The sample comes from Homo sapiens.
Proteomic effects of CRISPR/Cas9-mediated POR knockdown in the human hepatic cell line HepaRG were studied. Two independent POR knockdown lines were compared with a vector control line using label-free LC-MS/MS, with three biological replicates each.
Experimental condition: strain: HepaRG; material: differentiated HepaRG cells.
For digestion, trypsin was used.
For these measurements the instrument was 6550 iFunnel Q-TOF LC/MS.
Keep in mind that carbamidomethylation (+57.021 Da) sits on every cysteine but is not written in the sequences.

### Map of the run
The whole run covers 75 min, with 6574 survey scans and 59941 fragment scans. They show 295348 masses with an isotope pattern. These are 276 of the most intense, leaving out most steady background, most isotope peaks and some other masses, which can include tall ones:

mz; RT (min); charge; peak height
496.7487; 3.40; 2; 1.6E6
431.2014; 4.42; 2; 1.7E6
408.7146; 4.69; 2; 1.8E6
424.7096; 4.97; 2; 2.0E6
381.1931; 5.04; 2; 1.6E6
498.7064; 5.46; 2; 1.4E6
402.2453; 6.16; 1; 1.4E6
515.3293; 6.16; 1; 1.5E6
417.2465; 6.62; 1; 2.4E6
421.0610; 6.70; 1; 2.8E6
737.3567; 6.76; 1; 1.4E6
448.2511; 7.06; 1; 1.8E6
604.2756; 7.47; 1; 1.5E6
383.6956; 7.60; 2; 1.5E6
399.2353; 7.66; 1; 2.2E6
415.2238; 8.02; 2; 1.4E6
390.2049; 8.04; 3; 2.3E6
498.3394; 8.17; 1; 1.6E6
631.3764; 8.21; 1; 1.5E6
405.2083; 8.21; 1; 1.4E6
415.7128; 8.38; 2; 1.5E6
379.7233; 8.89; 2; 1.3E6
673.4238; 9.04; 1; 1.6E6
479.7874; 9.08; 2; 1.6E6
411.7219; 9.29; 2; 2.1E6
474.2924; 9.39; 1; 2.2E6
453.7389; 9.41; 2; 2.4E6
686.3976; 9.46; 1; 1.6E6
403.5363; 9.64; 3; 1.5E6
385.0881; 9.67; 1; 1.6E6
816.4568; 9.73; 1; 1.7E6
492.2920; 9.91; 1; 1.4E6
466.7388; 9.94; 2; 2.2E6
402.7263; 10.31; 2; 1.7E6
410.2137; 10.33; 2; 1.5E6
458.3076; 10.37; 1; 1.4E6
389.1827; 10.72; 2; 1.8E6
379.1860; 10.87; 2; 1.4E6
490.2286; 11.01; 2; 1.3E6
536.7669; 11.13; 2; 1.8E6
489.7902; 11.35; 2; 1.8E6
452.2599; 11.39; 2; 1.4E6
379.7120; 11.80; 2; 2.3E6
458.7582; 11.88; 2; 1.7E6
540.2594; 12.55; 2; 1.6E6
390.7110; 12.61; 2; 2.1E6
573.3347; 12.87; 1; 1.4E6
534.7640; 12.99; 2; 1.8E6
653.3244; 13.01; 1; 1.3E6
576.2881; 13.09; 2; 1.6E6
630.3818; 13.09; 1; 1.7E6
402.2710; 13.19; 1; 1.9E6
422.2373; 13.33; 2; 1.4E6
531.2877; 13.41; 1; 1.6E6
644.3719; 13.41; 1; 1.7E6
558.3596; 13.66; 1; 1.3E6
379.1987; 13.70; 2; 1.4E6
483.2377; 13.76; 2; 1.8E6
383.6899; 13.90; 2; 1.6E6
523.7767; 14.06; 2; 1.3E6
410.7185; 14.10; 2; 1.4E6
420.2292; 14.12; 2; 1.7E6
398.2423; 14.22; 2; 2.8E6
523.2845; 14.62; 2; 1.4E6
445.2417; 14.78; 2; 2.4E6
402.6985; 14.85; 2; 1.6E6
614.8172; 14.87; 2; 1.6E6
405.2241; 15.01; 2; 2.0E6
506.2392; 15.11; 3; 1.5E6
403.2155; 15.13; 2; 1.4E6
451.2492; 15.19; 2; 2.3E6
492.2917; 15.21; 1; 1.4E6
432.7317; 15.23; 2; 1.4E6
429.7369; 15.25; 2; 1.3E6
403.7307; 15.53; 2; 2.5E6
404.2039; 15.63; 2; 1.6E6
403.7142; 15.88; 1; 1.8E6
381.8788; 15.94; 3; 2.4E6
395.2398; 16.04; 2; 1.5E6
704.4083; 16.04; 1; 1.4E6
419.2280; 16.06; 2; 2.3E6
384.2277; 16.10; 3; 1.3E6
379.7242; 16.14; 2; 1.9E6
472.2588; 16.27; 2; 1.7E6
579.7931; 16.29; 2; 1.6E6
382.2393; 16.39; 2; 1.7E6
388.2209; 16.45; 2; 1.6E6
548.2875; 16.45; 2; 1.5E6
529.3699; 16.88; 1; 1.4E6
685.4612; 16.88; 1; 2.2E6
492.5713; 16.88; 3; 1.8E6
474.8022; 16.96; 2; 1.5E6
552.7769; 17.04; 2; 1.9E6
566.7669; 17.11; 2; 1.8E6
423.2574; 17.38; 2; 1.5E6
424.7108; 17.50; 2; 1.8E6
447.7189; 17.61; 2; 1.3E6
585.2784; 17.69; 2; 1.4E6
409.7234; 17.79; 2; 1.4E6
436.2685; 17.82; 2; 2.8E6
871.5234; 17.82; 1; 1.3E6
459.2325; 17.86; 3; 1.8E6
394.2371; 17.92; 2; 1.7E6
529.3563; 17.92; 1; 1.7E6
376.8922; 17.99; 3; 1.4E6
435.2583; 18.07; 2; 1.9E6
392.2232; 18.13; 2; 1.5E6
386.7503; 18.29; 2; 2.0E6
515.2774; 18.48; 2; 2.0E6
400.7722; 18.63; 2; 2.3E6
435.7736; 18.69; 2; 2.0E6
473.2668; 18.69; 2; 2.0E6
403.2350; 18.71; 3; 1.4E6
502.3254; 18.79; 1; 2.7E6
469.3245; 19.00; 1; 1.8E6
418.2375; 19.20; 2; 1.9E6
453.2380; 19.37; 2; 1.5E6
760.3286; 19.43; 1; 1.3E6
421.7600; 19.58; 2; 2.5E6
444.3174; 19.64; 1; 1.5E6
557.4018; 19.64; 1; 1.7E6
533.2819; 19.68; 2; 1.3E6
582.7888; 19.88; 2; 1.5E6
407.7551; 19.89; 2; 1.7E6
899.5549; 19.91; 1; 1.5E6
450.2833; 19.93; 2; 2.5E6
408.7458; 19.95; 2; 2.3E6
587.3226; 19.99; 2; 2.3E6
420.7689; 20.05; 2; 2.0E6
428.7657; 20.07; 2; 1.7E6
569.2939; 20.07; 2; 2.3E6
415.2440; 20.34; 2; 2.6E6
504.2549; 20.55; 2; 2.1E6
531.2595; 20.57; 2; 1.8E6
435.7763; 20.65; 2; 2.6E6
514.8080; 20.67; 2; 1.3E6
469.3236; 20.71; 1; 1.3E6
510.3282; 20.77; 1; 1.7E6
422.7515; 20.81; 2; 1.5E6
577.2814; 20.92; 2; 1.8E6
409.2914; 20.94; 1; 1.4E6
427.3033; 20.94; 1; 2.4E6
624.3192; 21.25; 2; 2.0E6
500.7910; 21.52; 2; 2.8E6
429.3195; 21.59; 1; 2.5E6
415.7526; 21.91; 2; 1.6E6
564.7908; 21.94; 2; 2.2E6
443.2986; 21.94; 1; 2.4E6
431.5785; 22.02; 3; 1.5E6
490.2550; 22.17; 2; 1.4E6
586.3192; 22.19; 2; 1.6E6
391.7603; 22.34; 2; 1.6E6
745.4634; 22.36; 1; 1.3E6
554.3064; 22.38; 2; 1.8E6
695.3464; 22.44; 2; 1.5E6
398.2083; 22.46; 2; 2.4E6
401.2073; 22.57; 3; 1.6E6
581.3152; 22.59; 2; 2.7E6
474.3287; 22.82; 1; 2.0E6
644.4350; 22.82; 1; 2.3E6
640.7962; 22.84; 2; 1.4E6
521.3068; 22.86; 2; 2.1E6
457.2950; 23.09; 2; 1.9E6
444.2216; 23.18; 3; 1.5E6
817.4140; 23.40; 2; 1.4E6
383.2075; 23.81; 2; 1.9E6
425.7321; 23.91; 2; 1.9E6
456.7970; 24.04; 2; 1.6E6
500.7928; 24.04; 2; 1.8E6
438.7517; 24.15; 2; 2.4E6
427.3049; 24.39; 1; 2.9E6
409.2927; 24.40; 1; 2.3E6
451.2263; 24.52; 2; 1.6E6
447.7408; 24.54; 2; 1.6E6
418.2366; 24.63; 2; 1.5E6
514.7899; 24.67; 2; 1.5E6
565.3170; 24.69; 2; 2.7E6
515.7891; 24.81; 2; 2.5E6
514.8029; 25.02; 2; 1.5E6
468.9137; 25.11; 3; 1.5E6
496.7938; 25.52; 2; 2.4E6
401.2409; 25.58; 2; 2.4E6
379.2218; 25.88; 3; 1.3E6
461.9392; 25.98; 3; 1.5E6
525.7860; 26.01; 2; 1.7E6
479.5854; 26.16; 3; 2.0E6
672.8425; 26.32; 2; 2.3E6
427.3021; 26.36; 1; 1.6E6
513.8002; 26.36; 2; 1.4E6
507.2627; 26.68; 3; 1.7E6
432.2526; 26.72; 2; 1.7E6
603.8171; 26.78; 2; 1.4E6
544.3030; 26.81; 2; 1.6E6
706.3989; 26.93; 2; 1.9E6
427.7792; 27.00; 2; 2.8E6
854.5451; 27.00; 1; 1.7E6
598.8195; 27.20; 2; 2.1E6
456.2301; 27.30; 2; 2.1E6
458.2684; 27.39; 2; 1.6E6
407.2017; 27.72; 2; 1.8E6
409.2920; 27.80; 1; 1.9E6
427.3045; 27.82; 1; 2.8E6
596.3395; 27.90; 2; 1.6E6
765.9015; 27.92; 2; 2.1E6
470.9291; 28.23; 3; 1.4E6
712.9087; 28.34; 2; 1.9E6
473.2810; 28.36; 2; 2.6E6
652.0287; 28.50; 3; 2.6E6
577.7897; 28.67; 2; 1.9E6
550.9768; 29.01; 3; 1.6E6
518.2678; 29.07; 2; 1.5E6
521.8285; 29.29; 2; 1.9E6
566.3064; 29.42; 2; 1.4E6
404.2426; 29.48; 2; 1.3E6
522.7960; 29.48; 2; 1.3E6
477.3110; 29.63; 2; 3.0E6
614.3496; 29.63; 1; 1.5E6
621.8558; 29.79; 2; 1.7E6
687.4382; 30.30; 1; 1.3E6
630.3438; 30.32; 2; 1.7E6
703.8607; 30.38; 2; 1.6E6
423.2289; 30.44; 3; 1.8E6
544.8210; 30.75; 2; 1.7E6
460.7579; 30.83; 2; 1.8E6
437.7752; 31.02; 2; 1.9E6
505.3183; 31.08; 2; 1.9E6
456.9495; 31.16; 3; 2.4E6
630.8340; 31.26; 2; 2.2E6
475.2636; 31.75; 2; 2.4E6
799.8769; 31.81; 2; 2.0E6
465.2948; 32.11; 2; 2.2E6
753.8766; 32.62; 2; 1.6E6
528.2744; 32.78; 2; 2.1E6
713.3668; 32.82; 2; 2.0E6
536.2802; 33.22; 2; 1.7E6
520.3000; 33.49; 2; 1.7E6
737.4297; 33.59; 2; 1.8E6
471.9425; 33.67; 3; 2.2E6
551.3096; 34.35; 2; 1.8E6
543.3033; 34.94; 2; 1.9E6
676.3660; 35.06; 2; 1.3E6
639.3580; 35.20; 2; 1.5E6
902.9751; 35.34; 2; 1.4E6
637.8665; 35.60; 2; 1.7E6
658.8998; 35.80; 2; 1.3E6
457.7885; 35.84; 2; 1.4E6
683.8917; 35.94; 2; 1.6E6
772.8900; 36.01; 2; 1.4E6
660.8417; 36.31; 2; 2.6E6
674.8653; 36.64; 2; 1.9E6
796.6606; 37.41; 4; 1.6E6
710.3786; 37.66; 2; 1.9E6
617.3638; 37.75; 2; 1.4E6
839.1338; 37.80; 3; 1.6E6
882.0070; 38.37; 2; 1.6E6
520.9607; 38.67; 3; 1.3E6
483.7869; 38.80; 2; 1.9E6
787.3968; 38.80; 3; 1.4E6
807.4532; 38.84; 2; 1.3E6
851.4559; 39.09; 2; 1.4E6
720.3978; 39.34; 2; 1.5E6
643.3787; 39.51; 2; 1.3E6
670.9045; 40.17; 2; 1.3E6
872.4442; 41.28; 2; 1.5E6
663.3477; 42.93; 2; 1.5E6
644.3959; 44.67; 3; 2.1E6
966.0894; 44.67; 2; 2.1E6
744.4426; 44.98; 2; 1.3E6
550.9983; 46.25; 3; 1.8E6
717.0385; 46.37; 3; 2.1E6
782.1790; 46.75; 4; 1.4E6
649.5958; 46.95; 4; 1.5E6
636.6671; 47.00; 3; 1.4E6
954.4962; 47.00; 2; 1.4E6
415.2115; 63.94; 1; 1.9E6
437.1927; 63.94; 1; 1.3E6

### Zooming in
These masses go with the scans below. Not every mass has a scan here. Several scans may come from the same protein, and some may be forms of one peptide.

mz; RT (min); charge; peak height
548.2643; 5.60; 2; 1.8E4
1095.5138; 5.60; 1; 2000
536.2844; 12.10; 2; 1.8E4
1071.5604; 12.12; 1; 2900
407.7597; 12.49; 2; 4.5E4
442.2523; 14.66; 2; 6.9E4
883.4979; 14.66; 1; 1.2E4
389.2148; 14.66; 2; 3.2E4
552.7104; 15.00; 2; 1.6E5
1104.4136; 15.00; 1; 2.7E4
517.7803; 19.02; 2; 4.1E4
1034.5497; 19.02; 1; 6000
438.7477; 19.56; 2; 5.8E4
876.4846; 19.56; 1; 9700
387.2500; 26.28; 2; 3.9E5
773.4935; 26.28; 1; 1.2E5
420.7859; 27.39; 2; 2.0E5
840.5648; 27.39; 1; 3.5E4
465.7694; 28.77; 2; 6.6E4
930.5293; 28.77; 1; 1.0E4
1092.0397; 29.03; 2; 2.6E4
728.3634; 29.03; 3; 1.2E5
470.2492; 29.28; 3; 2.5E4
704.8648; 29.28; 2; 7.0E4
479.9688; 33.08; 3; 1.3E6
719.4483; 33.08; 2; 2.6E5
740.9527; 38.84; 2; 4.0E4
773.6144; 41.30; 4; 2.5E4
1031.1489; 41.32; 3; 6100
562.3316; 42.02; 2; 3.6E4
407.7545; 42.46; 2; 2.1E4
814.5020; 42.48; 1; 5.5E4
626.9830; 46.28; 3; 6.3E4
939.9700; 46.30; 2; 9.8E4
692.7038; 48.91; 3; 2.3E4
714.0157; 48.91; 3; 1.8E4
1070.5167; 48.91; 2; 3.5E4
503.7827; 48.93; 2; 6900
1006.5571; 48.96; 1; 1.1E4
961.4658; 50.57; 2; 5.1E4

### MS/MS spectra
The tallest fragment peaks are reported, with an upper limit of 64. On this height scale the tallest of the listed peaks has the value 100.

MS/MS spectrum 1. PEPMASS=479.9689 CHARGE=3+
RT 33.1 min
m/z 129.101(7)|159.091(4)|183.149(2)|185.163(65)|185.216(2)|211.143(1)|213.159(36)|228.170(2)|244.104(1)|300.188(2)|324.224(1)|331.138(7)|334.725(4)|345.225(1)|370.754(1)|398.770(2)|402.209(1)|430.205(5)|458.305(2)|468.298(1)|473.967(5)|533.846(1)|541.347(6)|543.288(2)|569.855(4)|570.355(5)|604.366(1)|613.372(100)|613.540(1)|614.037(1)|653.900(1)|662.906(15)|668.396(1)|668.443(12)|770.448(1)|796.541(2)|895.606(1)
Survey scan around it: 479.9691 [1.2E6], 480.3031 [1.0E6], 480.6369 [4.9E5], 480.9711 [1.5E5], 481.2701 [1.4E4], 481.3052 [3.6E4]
Assignments:
345.225  y3 +IGR
458.305  y4 +I
668.443  y6 +PI
334.725  y6^2
796.541  y7 +K
398.770  y7^2
895.606  y8 +V
541.347  y9^2 +W
569.855  y10^2 +G
613.372  y11^2 +S
662.906  y12^2 +V
213.159  b2 +LV
300.188  b3 +S
543.288  b5 +GW
770.448  b7 +VK
604.366  y11-18^2
653.900  y12-18^2
185.163  a2
473.967  parent-18^3
183.149  int(PI-28)
211.143  int(PI)
228.170  int(VK)
244.104  int(GW)
324.224  int(PII)
331.138  int(SGW)
430.205  int(VSGW)
159.091  imm(W)
570.355  y10^2 13C
Proposed sequence: LVSGWVKPIIIGR
ID confidence: high

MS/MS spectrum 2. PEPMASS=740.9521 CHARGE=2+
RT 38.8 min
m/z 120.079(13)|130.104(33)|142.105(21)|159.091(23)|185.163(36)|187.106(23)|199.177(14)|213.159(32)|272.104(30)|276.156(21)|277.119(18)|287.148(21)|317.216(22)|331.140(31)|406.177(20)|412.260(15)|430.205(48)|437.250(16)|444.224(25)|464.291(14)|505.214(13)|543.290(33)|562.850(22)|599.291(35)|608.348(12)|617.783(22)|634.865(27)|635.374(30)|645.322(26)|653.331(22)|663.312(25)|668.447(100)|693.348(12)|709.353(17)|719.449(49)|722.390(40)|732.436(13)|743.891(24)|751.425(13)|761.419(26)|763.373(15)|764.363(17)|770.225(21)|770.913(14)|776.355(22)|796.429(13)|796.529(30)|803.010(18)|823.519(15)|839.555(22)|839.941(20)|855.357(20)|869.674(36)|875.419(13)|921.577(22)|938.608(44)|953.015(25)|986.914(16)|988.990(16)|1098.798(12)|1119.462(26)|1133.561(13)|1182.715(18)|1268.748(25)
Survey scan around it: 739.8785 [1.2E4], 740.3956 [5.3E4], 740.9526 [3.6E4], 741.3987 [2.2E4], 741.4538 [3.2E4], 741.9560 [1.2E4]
Assignments:
668.447  y6
839.555  y7 +K[+43.0058]
938.608  y8 +V
562.850  y9^2 +W
1268.748  y11 +SG
634.865  y11^2
213.159  b2 +LV
543.290  b5 +SGW
921.577  y8-17
796.429  b7-17
185.163  a2
732.436  parent-17^2
331.140  int(SGW)
430.205  int(VSGW)
159.091  imm(W)
Proposed sequence: LVSGWVK[+43.0058]PIIIGR
ID confidence: very low

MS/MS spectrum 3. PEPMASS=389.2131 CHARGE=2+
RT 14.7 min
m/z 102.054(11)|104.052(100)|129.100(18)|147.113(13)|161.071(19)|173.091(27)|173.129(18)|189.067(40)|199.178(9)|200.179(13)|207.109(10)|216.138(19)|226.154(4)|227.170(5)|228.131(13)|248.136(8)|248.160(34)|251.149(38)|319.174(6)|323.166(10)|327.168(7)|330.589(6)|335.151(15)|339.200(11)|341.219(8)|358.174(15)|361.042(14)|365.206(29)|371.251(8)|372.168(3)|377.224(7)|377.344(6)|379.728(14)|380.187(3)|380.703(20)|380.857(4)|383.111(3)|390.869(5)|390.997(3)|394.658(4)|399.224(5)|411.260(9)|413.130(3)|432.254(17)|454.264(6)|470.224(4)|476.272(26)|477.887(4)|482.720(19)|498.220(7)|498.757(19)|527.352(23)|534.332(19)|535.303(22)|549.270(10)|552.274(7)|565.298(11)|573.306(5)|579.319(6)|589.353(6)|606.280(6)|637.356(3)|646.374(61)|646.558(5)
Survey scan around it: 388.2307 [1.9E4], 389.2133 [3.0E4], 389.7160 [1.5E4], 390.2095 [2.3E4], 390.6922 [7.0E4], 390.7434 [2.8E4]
Assignments:
147.113  y1 +K
248.160  y2 +T
476.272  y4 +VE
589.353  y5 +L
646.374  y6 +G
189.067  b2 +MG
161.071  a2
380.703  parent-17^2
399.224  int(GLVE)
102.054  imm(E)
104.052  imm(M)
Proposed sequence: MGLVETK
ID confidence: high

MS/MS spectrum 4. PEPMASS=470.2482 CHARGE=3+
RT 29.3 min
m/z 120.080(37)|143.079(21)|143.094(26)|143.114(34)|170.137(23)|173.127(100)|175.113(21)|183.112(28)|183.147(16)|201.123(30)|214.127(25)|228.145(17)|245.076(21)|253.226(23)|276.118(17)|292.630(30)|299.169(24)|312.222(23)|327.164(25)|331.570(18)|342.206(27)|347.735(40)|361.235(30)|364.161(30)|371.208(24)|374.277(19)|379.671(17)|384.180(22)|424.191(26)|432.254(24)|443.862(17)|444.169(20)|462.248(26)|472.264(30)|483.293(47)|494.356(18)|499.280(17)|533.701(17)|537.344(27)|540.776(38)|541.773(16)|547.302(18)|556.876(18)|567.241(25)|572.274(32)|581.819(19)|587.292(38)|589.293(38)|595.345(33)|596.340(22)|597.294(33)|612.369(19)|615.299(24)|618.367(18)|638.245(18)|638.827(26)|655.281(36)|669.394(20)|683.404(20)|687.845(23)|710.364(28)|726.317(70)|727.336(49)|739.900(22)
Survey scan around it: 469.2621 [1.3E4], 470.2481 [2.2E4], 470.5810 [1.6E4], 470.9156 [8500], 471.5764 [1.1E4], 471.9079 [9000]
Assignments:
292.630  y4^2
655.281  y5 +A
726.317  y6 +A
201.123  b2 +SL
499.280  b5 +IAN
612.369  b6 +L
683.404  b7 +A
638.245  y5-17
183.112  b2-18
595.345  b6-17
173.127  a2
299.169  int(IAN)
Proposed sequence: SLIANLAAANCYK
ID confidence: high

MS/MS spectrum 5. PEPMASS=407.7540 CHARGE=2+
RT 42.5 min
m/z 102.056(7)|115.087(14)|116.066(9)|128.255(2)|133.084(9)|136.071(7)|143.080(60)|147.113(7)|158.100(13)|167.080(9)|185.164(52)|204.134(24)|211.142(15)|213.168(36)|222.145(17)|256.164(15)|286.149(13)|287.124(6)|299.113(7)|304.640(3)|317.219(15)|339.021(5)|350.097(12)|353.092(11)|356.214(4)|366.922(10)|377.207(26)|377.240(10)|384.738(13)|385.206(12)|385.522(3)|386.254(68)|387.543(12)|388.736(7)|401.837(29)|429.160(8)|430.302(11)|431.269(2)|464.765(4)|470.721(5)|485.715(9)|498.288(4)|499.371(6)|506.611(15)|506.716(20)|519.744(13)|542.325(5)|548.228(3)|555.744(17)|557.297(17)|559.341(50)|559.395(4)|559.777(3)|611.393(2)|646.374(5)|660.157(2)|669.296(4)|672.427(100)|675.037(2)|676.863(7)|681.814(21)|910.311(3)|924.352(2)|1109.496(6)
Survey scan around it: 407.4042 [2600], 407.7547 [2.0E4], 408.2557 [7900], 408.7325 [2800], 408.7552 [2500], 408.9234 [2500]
Assignments:
147.113  y1 +K
204.134  y2 +G
317.219  y3 +L
430.302  y4 +I
559.341  y5 +E
672.427  y6 +L
143.080  b1 +[+43.0058]-V
256.164  b2 +L
385.206  b3 +E
498.288  b4 +I
542.325  y5-17
115.087  a1
356.214  int(LEI)
102.056  imm(E)
Proposed sequence: [+43.0058]-VLEILGK
ID confidence: fairly high

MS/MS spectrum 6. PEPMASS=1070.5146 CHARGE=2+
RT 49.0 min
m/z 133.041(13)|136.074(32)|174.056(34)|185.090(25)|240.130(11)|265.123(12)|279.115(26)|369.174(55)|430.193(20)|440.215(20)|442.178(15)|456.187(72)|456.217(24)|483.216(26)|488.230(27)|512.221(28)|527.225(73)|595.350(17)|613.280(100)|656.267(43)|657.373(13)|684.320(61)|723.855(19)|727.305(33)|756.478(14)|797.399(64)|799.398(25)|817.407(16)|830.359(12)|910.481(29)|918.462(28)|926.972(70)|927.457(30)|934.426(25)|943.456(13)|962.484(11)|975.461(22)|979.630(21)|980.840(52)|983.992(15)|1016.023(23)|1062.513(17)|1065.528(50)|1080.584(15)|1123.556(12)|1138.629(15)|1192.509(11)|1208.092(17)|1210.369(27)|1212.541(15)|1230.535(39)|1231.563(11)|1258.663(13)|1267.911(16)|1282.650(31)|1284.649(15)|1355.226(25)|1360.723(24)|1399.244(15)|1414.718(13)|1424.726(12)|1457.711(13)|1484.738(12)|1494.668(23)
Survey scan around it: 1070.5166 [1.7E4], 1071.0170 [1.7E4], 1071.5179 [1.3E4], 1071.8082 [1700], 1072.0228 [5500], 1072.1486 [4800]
Assignments:
613.280  y5
684.320  y6 +A
797.399  y7 +L
910.481  y8 +L
1484.738  y13
926.972  y17^2
983.992  y18^2 +N
174.056  b1 +[+42.0106]-M
456.187  b4 +NPA
527.225  b5 +A
656.267  b6 +E
727.305  b7 +A
1230.535  b11
918.462  y17-17^2
975.461  y18-17^2
1212.541  b11-18
369.174  int(PAAE)
136.074  imm(Y)
Proposed sequence: [+42.0106]-MNPAAEAEFNILLATDSYK
ID confidence: high

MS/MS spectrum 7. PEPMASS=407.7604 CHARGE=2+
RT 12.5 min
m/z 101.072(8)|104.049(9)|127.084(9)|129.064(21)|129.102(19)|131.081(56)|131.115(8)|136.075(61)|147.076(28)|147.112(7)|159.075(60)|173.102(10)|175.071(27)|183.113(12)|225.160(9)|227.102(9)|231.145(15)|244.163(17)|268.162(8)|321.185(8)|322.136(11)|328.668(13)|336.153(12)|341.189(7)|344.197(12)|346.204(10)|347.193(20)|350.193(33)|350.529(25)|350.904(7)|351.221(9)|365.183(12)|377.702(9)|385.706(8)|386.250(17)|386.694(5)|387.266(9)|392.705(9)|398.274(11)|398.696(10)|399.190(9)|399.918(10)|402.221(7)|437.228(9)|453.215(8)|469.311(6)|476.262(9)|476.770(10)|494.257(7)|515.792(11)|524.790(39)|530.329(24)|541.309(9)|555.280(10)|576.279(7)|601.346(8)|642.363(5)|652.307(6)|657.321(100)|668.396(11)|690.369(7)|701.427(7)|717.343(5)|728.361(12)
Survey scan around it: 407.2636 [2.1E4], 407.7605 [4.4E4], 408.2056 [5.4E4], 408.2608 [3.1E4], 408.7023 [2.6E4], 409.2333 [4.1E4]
Assignments:
147.112  y1 +K
346.204  y3 +QA
530.329  y5 +LA
701.427  y6 +K[+43.0058]
351.221  y6^2
398.274  b3 +IK[+43.0058]L
469.311  b4 +A
668.396  b6 +QA
129.102  y1-18
268.162  b2-17
Proposed sequence: IK[+43.0058]LAQAK
ID confidence: very low

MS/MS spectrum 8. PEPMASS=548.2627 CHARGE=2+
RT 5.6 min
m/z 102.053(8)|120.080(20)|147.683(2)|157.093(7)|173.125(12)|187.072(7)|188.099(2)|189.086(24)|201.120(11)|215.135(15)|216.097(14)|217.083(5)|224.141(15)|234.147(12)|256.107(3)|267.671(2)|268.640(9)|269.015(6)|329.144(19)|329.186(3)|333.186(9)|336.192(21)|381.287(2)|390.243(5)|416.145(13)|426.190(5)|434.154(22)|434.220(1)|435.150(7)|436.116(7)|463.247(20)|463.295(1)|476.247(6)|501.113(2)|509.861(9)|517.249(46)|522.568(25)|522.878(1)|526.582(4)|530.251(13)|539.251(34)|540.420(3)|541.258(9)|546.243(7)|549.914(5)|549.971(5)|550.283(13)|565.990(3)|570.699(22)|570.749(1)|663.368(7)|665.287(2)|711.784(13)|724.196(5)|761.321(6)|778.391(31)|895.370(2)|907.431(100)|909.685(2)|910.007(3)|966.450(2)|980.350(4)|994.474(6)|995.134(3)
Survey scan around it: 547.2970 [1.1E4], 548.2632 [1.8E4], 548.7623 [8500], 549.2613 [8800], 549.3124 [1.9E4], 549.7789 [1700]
Assignments:
234.147  y2 +SK
463.247  y4 +QT
550.283  y5 +S
663.368  y6 +I
778.391  y7 +D
907.431  y8 +E
994.474  y9 +S
189.086  b2 +TS
546.243  b5 +EDI
761.321  b7 +SQ
539.251  parent-18^2
Proposed sequence: TSEDISQTSK
ID confidence: high

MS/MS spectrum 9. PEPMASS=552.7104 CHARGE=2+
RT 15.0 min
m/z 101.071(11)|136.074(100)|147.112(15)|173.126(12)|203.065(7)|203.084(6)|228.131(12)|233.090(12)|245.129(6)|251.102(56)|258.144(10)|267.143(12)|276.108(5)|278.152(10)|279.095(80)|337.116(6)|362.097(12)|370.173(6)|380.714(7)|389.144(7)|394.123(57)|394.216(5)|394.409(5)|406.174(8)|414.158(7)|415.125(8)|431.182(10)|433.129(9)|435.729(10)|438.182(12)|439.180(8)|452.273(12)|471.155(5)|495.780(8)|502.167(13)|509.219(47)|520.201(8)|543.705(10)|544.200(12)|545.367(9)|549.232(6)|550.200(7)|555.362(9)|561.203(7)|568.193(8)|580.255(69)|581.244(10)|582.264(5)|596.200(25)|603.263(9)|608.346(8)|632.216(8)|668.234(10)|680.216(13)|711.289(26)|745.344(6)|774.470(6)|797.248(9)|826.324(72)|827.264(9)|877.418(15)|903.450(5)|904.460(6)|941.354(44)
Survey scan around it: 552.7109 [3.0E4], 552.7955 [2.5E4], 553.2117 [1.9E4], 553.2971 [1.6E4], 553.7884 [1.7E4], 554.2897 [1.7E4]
Assignments:
147.112  y1 +K
278.152  y2 +M
438.182  y3 +C
509.219  y4 +A
580.255  y5 +A
711.289  y6 +M
826.324  y7 +D
941.354  y8 +D
279.095  b2 +YD
394.123  b3 +D
596.200  b5 +MA
827.264  b7 +AC
251.102  a2
543.705  parent-18^2
544.200  parent-17^2
203.084  int(MA)
362.097  int(DDM)
389.144  int(DMAA)
136.074  imm(Y)
Proposed sequence: YDDMAACMK
ID confidence: high

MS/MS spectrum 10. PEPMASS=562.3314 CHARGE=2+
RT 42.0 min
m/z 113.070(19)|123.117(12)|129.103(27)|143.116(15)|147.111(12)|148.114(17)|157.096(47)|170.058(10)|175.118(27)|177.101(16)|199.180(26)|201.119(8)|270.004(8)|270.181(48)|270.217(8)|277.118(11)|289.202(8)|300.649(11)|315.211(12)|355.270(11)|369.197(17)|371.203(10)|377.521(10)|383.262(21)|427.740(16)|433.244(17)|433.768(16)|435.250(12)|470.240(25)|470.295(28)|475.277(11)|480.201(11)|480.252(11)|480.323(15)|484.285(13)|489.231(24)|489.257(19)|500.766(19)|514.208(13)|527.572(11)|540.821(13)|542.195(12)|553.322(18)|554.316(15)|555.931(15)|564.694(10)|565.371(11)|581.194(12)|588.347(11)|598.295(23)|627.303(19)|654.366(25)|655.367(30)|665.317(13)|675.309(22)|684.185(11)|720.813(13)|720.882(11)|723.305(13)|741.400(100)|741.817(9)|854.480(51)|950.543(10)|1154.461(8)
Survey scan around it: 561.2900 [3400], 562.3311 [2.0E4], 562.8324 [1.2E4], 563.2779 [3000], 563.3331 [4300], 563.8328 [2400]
Assignments:
175.118  y1 +R
369.197  y3 +GH
470.240  y4 +T
654.366  y6 +LA
741.400  y7 +S
371.203  y7^2
854.480  y8 +I
427.740  y8^2
484.285  y9^2 +L
157.096  b1 +[+43.0058]-I
270.181  b2 +L
383.262  b3 +I
470.295  b4 +S
475.277  b9^2
950.543  y9-17
565.371  b5-18
129.103  a1
355.270  a3
553.322  parent-18^2
Proposed sequence: [+43.0058]-ILISLATGHR
ID confidence: fairly high

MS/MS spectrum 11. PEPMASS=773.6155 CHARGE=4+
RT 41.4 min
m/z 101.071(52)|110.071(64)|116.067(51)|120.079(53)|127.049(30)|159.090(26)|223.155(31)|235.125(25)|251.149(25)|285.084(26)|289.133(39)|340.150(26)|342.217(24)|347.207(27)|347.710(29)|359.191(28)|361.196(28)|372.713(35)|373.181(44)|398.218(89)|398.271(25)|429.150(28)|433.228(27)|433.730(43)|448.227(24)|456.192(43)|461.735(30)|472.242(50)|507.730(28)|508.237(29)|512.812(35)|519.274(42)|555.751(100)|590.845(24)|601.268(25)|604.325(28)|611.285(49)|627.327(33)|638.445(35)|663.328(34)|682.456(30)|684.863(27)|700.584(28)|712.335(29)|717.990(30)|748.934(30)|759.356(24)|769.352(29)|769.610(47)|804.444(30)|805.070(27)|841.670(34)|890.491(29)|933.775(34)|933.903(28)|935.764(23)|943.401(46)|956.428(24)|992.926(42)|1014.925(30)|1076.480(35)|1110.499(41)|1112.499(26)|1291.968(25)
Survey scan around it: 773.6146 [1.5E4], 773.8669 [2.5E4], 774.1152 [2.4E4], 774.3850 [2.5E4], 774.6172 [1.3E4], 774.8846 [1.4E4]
Assignments:
361.196  y2 +WR
448.227  y3 +S
611.285  y4 +Y
1110.499  y8
555.751  y8^2
1076.480  y17^2
717.990  y17^3
251.149  b2 +LH
398.218  b3 +F
519.274  b10^2
604.325  b12^2 +AV
933.903  y14-18^2
433.228  b8-18^2
461.735  b9-18^2
223.155  a2
769.352  parent-17^4
110.071  imm(H)
120.079  imm(F)
159.090  imm(W)
769.610  parent-17^4 13C
Proposed sequence: LHFVELGSGPAVCLCHGFPESWYSWR
ID confidence: fairly high

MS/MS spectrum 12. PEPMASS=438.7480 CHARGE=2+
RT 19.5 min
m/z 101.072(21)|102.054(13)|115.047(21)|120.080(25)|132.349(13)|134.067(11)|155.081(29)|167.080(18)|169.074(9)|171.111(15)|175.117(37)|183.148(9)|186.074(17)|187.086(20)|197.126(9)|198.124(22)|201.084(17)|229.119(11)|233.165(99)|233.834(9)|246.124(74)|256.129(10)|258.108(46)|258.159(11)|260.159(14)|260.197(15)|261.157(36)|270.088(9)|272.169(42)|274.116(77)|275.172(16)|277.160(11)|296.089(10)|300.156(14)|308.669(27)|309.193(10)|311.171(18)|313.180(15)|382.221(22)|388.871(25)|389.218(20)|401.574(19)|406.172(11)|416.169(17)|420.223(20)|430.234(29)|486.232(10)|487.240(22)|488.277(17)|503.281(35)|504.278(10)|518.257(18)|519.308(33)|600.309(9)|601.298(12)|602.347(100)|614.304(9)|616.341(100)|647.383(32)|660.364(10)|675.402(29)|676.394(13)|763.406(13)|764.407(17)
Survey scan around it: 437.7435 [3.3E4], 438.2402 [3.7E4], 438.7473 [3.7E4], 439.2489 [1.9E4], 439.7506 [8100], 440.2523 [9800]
Assignments:
175.117  y1 +R
488.277  y4 +EAL
616.341  y5 +Q
308.669  y5^2
763.406  y6 +F
261.157  b2 +IF
389.218  b3 +Q
518.257  b4 +E
300.156  y5-17^2
233.165  a2
430.234  parent-17^2
102.054  imm(E)
120.080  imm(F)
Proposed sequence: IFQEALR
ID confidence: high

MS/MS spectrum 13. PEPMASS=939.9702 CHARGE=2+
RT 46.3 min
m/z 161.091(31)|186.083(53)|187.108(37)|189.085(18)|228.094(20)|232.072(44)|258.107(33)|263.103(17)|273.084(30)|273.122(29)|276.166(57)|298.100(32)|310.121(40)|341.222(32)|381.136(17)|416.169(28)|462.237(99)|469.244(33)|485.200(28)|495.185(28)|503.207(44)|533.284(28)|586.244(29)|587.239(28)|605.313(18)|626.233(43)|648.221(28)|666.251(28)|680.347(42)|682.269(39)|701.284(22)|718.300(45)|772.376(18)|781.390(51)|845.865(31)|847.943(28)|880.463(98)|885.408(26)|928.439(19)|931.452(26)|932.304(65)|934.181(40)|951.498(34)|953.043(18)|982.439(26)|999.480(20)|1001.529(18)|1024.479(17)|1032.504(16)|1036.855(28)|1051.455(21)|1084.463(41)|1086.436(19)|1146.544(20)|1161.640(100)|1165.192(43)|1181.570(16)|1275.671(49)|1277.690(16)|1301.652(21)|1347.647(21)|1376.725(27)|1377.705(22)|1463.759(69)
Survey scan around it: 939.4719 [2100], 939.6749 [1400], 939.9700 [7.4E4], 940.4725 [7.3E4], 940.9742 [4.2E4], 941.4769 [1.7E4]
Assignments:
276.166  y2 +TR
462.237  y3 +W
533.284  y4 +A
680.347  y5 +F
880.463  y7 +SI
951.498  y8 +A
1161.640  y10 +PI
1275.671  y11 +N
1376.725  y12 +T
1463.759  y13 +S
186.083  b2 +GQ
416.169  b4 +ET
503.207  b5 +S
718.300  b7 +TN
928.439  b9 +PI
999.480  b10 +A
298.100  b3-17
485.200  b5-18
586.244  b6-18
587.239  b6-17
701.284  b7-17
982.439  b10-17
1181.570  b12-18
931.452  parent-17^2
161.091  int(TS-28)
189.085  int(TS)
258.107  int(QE)
Proposed sequence: GQETSTNPIASIFAWTR
ID confidence: high

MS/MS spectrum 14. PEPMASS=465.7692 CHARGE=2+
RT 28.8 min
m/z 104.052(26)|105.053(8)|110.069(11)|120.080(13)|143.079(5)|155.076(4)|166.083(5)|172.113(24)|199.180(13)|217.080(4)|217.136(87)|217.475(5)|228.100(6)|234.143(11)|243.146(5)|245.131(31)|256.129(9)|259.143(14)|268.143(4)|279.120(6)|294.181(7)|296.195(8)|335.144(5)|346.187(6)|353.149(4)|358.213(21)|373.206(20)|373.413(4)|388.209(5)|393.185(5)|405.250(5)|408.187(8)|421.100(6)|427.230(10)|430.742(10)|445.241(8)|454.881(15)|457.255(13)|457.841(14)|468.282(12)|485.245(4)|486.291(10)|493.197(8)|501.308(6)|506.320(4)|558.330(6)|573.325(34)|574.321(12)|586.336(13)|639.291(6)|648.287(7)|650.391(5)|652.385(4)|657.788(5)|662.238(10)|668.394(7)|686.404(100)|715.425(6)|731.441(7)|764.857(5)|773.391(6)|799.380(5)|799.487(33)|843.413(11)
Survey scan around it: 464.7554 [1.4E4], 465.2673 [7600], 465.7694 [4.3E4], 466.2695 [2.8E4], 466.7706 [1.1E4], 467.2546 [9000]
Assignments:
373.206  y3 +PEK
486.291  y4 +L
573.325  y5 +S
686.404  y6 +L
799.487  y7 +L
245.131  b2 +ML
358.213  b3 +L
445.241  b4 +S
558.330  b5 +L
468.282  y4-18
668.394  y6-18
427.230  b4-18
217.136  a2
457.255  parent-17^2
104.052  imm(M)
Proposed sequence: MLLSLPEK
ID confidence: high

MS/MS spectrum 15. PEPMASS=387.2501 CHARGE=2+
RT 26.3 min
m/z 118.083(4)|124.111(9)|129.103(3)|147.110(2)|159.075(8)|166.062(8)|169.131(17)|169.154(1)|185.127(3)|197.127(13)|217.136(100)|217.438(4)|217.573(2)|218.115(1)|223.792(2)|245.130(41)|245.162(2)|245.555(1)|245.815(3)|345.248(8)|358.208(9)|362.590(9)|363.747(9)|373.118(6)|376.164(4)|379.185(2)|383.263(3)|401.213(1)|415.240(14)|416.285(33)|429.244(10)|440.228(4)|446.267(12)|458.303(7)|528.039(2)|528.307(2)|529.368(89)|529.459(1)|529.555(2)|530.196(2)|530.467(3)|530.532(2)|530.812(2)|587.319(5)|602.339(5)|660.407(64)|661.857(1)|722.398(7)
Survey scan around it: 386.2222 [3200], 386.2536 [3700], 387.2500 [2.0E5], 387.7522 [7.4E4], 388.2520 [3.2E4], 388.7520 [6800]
Assignments:
147.110  y1 +K
345.248  y3 +VV
416.285  y4 +A
529.368  y5 +L
660.407  y6 +M
245.130  b2 +LM
358.208  b3 +L
429.244  b4 +A
129.103  y1-18
217.136  a2
185.127  int(LA)
383.263  int(LAVV)
Proposed sequence: LMLAVVK
ID confidence: high

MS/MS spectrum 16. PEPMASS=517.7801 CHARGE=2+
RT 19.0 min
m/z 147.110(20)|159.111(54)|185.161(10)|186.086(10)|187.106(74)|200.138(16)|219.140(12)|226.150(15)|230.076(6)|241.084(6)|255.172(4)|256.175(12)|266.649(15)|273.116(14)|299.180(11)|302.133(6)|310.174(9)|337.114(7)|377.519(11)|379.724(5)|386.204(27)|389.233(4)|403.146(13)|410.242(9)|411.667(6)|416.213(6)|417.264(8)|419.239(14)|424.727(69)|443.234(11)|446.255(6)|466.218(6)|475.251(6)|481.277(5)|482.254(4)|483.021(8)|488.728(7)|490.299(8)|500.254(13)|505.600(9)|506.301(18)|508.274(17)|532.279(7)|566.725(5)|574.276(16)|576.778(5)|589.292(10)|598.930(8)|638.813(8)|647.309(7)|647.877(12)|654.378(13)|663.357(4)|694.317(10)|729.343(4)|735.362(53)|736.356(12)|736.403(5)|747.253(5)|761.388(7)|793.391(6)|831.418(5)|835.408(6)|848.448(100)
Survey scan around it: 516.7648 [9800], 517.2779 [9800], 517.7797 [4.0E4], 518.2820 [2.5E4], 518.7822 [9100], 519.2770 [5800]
Assignments:
147.110  y1 +K
310.174  y2 +Y
506.301  y4 +PV
735.362  y6 +ND
848.448  y7 +I
424.727  y7^2
187.106  b2 +SV
831.418  y7-17
416.213  y7-17^2
159.111  a2
230.076  int(ND)
Proposed sequence: SVINDPVYK
ID confidence: high

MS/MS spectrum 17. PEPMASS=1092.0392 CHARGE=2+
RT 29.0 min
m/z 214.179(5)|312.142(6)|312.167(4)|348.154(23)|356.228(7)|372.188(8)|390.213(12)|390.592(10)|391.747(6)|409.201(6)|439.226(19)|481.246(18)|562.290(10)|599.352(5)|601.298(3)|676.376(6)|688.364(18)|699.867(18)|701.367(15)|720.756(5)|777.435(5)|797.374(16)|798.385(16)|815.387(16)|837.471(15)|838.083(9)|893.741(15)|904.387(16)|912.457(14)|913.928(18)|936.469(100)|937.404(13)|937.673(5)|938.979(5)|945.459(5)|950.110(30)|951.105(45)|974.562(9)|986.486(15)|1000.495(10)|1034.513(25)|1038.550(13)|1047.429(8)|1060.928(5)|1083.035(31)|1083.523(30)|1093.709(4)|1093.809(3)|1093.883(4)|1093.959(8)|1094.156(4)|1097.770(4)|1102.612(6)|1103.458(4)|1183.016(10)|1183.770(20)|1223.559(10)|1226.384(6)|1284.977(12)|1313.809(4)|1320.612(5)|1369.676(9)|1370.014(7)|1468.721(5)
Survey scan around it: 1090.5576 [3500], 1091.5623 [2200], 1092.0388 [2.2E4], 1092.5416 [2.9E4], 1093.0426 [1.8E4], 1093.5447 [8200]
Assignments:
390.213  y3 +WGK
562.290  y5 +TA
1000.495  y9
936.469  y18^2
1034.513  y20^2 +PV
409.201  b4
815.387  b8
912.457  b9 +P
1320.612  b13
797.374  b8-18
1083.035  parent-18^2
1083.523  parent-17^2
439.226  int(HSTI)
Proposed sequence: DPVPGYSVPAAEHSTITAWGK
ID confidence: fairly high

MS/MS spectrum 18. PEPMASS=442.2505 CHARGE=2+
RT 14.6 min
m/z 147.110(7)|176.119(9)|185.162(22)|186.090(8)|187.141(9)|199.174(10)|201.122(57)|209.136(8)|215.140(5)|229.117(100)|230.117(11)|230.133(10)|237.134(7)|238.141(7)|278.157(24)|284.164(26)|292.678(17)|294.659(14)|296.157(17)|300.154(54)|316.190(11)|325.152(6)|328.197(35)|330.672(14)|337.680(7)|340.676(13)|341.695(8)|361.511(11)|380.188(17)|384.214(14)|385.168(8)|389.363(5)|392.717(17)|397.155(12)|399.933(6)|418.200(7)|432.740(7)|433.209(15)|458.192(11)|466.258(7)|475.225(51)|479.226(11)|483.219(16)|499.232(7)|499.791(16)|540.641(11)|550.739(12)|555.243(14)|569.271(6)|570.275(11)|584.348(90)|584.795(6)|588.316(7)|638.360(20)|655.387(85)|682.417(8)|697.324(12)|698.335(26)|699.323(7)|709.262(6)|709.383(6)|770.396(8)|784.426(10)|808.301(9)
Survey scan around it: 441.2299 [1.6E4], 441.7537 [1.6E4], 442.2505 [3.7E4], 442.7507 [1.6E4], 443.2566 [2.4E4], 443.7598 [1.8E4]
Assignments:
584.348  y5
292.678  y5^2
655.387  y6 +A
328.197  y6^2
784.426  y7 +E
392.717  y7^2
229.117  b2 +VE
300.154  b3 +A
709.383  b7
284.164  y5-17^2
638.360  y6-17
201.122  a2
Proposed sequence: VEAPQALR
ID confidence: fairly high

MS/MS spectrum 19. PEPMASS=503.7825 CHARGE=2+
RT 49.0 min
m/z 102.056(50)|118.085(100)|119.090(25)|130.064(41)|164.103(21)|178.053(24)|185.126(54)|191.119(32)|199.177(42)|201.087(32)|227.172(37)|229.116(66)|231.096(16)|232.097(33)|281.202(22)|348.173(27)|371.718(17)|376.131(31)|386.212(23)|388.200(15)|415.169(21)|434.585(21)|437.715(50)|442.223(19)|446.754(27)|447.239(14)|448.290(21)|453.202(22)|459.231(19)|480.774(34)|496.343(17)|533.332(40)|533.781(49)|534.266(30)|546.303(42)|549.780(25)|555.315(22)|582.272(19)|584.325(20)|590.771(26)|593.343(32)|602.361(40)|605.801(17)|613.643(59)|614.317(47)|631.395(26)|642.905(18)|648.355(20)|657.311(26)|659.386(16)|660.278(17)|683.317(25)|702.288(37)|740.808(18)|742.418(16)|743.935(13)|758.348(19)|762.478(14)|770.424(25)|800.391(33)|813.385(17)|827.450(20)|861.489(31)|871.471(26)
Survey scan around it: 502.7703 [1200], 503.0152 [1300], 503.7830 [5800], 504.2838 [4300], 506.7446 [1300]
Assignments:
118.085  y1 +V
348.173  y3 +TE
447.239  y4 +V
227.172  b2 +LL
659.386  b5 +FWV
229.116  y2-18
742.418  b6-18
199.177  a2
Proposed sequence: LLFWVTEV
ID confidence: high

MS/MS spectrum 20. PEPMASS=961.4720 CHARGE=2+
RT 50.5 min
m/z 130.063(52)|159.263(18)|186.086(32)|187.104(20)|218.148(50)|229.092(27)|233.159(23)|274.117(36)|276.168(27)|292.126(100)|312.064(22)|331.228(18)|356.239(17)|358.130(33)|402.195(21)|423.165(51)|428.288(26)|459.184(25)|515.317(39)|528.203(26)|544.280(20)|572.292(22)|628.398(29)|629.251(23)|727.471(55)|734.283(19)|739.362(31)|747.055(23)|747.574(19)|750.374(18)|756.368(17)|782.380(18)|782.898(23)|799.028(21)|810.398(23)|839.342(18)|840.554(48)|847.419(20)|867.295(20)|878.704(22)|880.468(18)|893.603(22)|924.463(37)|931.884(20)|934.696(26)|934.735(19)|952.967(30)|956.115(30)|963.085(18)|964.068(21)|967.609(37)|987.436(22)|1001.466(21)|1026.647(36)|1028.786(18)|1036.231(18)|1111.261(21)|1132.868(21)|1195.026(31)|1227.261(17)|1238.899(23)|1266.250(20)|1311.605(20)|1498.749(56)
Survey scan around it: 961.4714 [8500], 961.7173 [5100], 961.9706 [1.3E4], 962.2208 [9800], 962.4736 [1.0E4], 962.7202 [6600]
Assignments: none made
Proposed sequence: not identified

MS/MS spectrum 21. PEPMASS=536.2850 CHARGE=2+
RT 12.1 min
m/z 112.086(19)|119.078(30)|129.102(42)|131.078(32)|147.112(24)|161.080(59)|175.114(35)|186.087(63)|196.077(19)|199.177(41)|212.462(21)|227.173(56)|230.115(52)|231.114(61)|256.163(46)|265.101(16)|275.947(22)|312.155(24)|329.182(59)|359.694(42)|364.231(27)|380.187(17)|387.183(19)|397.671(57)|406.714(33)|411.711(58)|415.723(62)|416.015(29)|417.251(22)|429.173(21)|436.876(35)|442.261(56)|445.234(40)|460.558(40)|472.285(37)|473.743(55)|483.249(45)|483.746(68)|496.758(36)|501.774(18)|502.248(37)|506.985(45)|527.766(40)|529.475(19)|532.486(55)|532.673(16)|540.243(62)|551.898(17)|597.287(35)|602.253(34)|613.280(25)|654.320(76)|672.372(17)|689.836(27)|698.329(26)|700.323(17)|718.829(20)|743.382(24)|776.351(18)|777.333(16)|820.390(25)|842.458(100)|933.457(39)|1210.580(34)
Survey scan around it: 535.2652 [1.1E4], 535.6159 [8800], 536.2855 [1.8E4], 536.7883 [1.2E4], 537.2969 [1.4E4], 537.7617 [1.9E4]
Assignments:
147.112  y1 +K
502.248  y4 +PEE
743.382  y6 +LQ
842.458  y7 +V
230.115  b2 +TQ
329.182  b3 +V
442.261  b4 +L
129.102  y1-18
387.183  y3-18
613.280  y5-17
312.155  b3-17
527.766  parent-17^2
Proposed sequence: TQVLQPEEK
ID confidence: high

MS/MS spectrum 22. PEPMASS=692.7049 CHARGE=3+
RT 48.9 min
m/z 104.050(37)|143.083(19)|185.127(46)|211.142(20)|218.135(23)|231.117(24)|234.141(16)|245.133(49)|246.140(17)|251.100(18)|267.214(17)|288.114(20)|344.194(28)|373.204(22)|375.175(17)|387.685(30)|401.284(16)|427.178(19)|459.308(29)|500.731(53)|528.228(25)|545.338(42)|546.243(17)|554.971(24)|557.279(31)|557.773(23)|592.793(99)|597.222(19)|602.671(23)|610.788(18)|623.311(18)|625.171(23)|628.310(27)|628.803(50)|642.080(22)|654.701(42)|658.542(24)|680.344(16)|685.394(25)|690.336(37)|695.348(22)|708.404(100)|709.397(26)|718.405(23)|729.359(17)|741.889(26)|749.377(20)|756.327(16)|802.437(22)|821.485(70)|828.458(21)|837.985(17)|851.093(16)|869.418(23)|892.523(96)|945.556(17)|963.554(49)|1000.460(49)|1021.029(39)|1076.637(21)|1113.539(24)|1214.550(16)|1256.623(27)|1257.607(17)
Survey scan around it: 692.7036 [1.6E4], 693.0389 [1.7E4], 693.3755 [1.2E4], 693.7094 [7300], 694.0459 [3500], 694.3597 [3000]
Assignments:
401.284  y3 +LLR
545.338  y5 +SG
708.404  y6 +Y
821.485  y7 +I
892.523  y8 +A
963.554  y9 +A
1076.637  y10 +L
802.437  y16^2
245.133  b2 +ML
344.194  b3 +V
1000.460  b10
1113.539  b11 +L
945.556  y9-18
709.397  y14-18^2
623.311  b6-18
104.050  imm(M)
Proposed sequence: MLVEPACGAALAAIYSGLLR
ID confidence: high

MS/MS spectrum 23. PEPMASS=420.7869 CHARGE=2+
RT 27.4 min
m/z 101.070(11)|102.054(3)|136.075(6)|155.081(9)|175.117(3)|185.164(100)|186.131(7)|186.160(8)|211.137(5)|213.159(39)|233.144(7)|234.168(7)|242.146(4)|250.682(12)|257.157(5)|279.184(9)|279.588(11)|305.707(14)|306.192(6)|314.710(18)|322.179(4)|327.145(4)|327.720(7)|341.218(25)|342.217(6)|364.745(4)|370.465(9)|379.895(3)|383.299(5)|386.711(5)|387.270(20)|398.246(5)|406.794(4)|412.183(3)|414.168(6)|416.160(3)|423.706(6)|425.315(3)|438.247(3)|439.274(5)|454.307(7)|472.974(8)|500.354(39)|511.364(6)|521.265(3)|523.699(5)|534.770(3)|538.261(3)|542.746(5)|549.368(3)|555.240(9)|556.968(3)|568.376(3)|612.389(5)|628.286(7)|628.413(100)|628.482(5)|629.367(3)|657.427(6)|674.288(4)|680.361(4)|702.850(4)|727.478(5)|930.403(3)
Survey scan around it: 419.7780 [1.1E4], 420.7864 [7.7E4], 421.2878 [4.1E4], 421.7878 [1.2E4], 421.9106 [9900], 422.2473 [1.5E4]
Assignments:
175.117  y1 +R
387.270  y3 +LV
500.354  y4 +L
250.682  y4^2
628.413  y5 +Q
314.710  y5^2
727.478  y6 +V
213.159  b2 +LV
341.218  b3 +Q
454.307  b4 +L
257.157  y2-17
306.192  y5-17^2
549.368  b5-18
185.164  a2
101.070  imm(Q)
Proposed sequence: LVQLLVR
ID confidence: high

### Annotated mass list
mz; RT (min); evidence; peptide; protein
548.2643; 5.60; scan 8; TSEDISQTSK; ABLIM3 (or a close relative)
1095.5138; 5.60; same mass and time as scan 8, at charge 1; TSEDISQTSK; ABLIM3 (or a close relative)
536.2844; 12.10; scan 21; TQVLQPEEK; AFG3L2
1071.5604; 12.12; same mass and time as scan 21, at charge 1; TQVLQPEEK; AFG3L2
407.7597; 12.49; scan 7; IK[+43.0058]LAQAK (only a guess); IDH1, if the peptide is right
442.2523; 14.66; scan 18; VEAPQALR; ADK
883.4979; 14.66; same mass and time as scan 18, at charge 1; VEAPQALR; ADK
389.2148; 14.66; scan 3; MGLVETK; AUH
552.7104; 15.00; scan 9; YDDMAACMK; YWHAZ
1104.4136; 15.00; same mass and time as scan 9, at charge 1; YDDMAACMK; YWHAZ
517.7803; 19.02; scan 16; SVINDPVYK; UGT2B15
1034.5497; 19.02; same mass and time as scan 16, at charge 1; SVINDPVYK; UGT2B15
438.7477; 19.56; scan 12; IFQEALR; HDHD3
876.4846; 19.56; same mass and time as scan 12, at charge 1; IFQEALR; HDHD3
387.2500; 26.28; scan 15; LMLAVVK; ANXA6
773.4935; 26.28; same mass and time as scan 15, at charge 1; LMLAVVK; ANXA6
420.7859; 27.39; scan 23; LVQLLVR; CTNNB1 (or a close relative)
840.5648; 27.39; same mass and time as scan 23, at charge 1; LVQLLVR; CTNNB1 (or a close relative)
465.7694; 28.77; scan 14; MLLSLPEK; CCAR2
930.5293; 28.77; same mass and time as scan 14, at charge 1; MLLSLPEK; CCAR2
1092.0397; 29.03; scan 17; DPVPGYSVPAAEHSTITAWGK; NAMPT
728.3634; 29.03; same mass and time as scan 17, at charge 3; DPVPGYSVPAAEHSTITAWGK; NAMPT
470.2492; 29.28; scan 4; SLIANLAAANCYK; ADK
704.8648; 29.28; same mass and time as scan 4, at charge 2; SLIANLAAANCYK; ADK
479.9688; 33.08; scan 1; LVSGWVKPIIIGR; IDH1
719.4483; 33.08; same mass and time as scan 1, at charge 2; LVSGWVKPIIIGR; IDH1
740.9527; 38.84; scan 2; LVSGWVK[+43.0058]PIIIGR (only a guess); IDH1, if the peptide is right
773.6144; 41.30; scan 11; LHFVELGSGPAVCLCHGFPESWYSWR; EPHX2
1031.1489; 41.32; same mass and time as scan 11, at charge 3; LHFVELGSGPAVCLCHGFPESWYSWR; EPHX2
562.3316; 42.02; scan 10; [+43.0058]-ILISLATGHR; ANXA6
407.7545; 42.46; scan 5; [+43.0058]-VLEILGK; NAMPT
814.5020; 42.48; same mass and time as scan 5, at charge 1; [+43.0058]-VLEILGK; NAMPT
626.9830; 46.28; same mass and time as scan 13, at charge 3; GQETSTNPIASIFAWTR; IDH1
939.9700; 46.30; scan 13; GQETSTNPIASIFAWTR; IDH1
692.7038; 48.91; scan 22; MLVEPACGAALAAIYSGLLR; SDSL
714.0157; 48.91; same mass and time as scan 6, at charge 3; [+42.0106]-MNPAAEAEFNILLATDSYK; NAMPT
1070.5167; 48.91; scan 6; [+42.0106]-MNPAAEAEFNILLATDSYK; NAMPT
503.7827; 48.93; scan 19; LLFWVTEV; NUP37
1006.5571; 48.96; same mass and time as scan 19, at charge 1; LLFWVTEV; NUP37
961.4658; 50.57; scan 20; unknown; -

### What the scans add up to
- Scans 1 and 13: 2 peptides of Isocitrate dehydrogenase [NADP] cytoplasmic (IDH1, O75874). These scans cover residues 120-132 and 322-338 of its 414 residues. Scans 2 and 7 may belong here too.
- Scans 4 and 18: 2 peptides of Adenosine kinase (ADK, P55263). These scans cover residues 15-22 and 150-162 of its 362 residues.
- Scans 5, 6 and 17: 3 peptides of Nicotinamide phosphoribosyltransferase (NAMPT, P43490). These scans cover residues 1-19, 235-255 and 324-330 of its 491 residues.
- Scans 10 and 15: 2 peptides of Annexin A6 (ANXA6, P08133). These scans cover residues 241-247 and 500-509 of its 673 residues.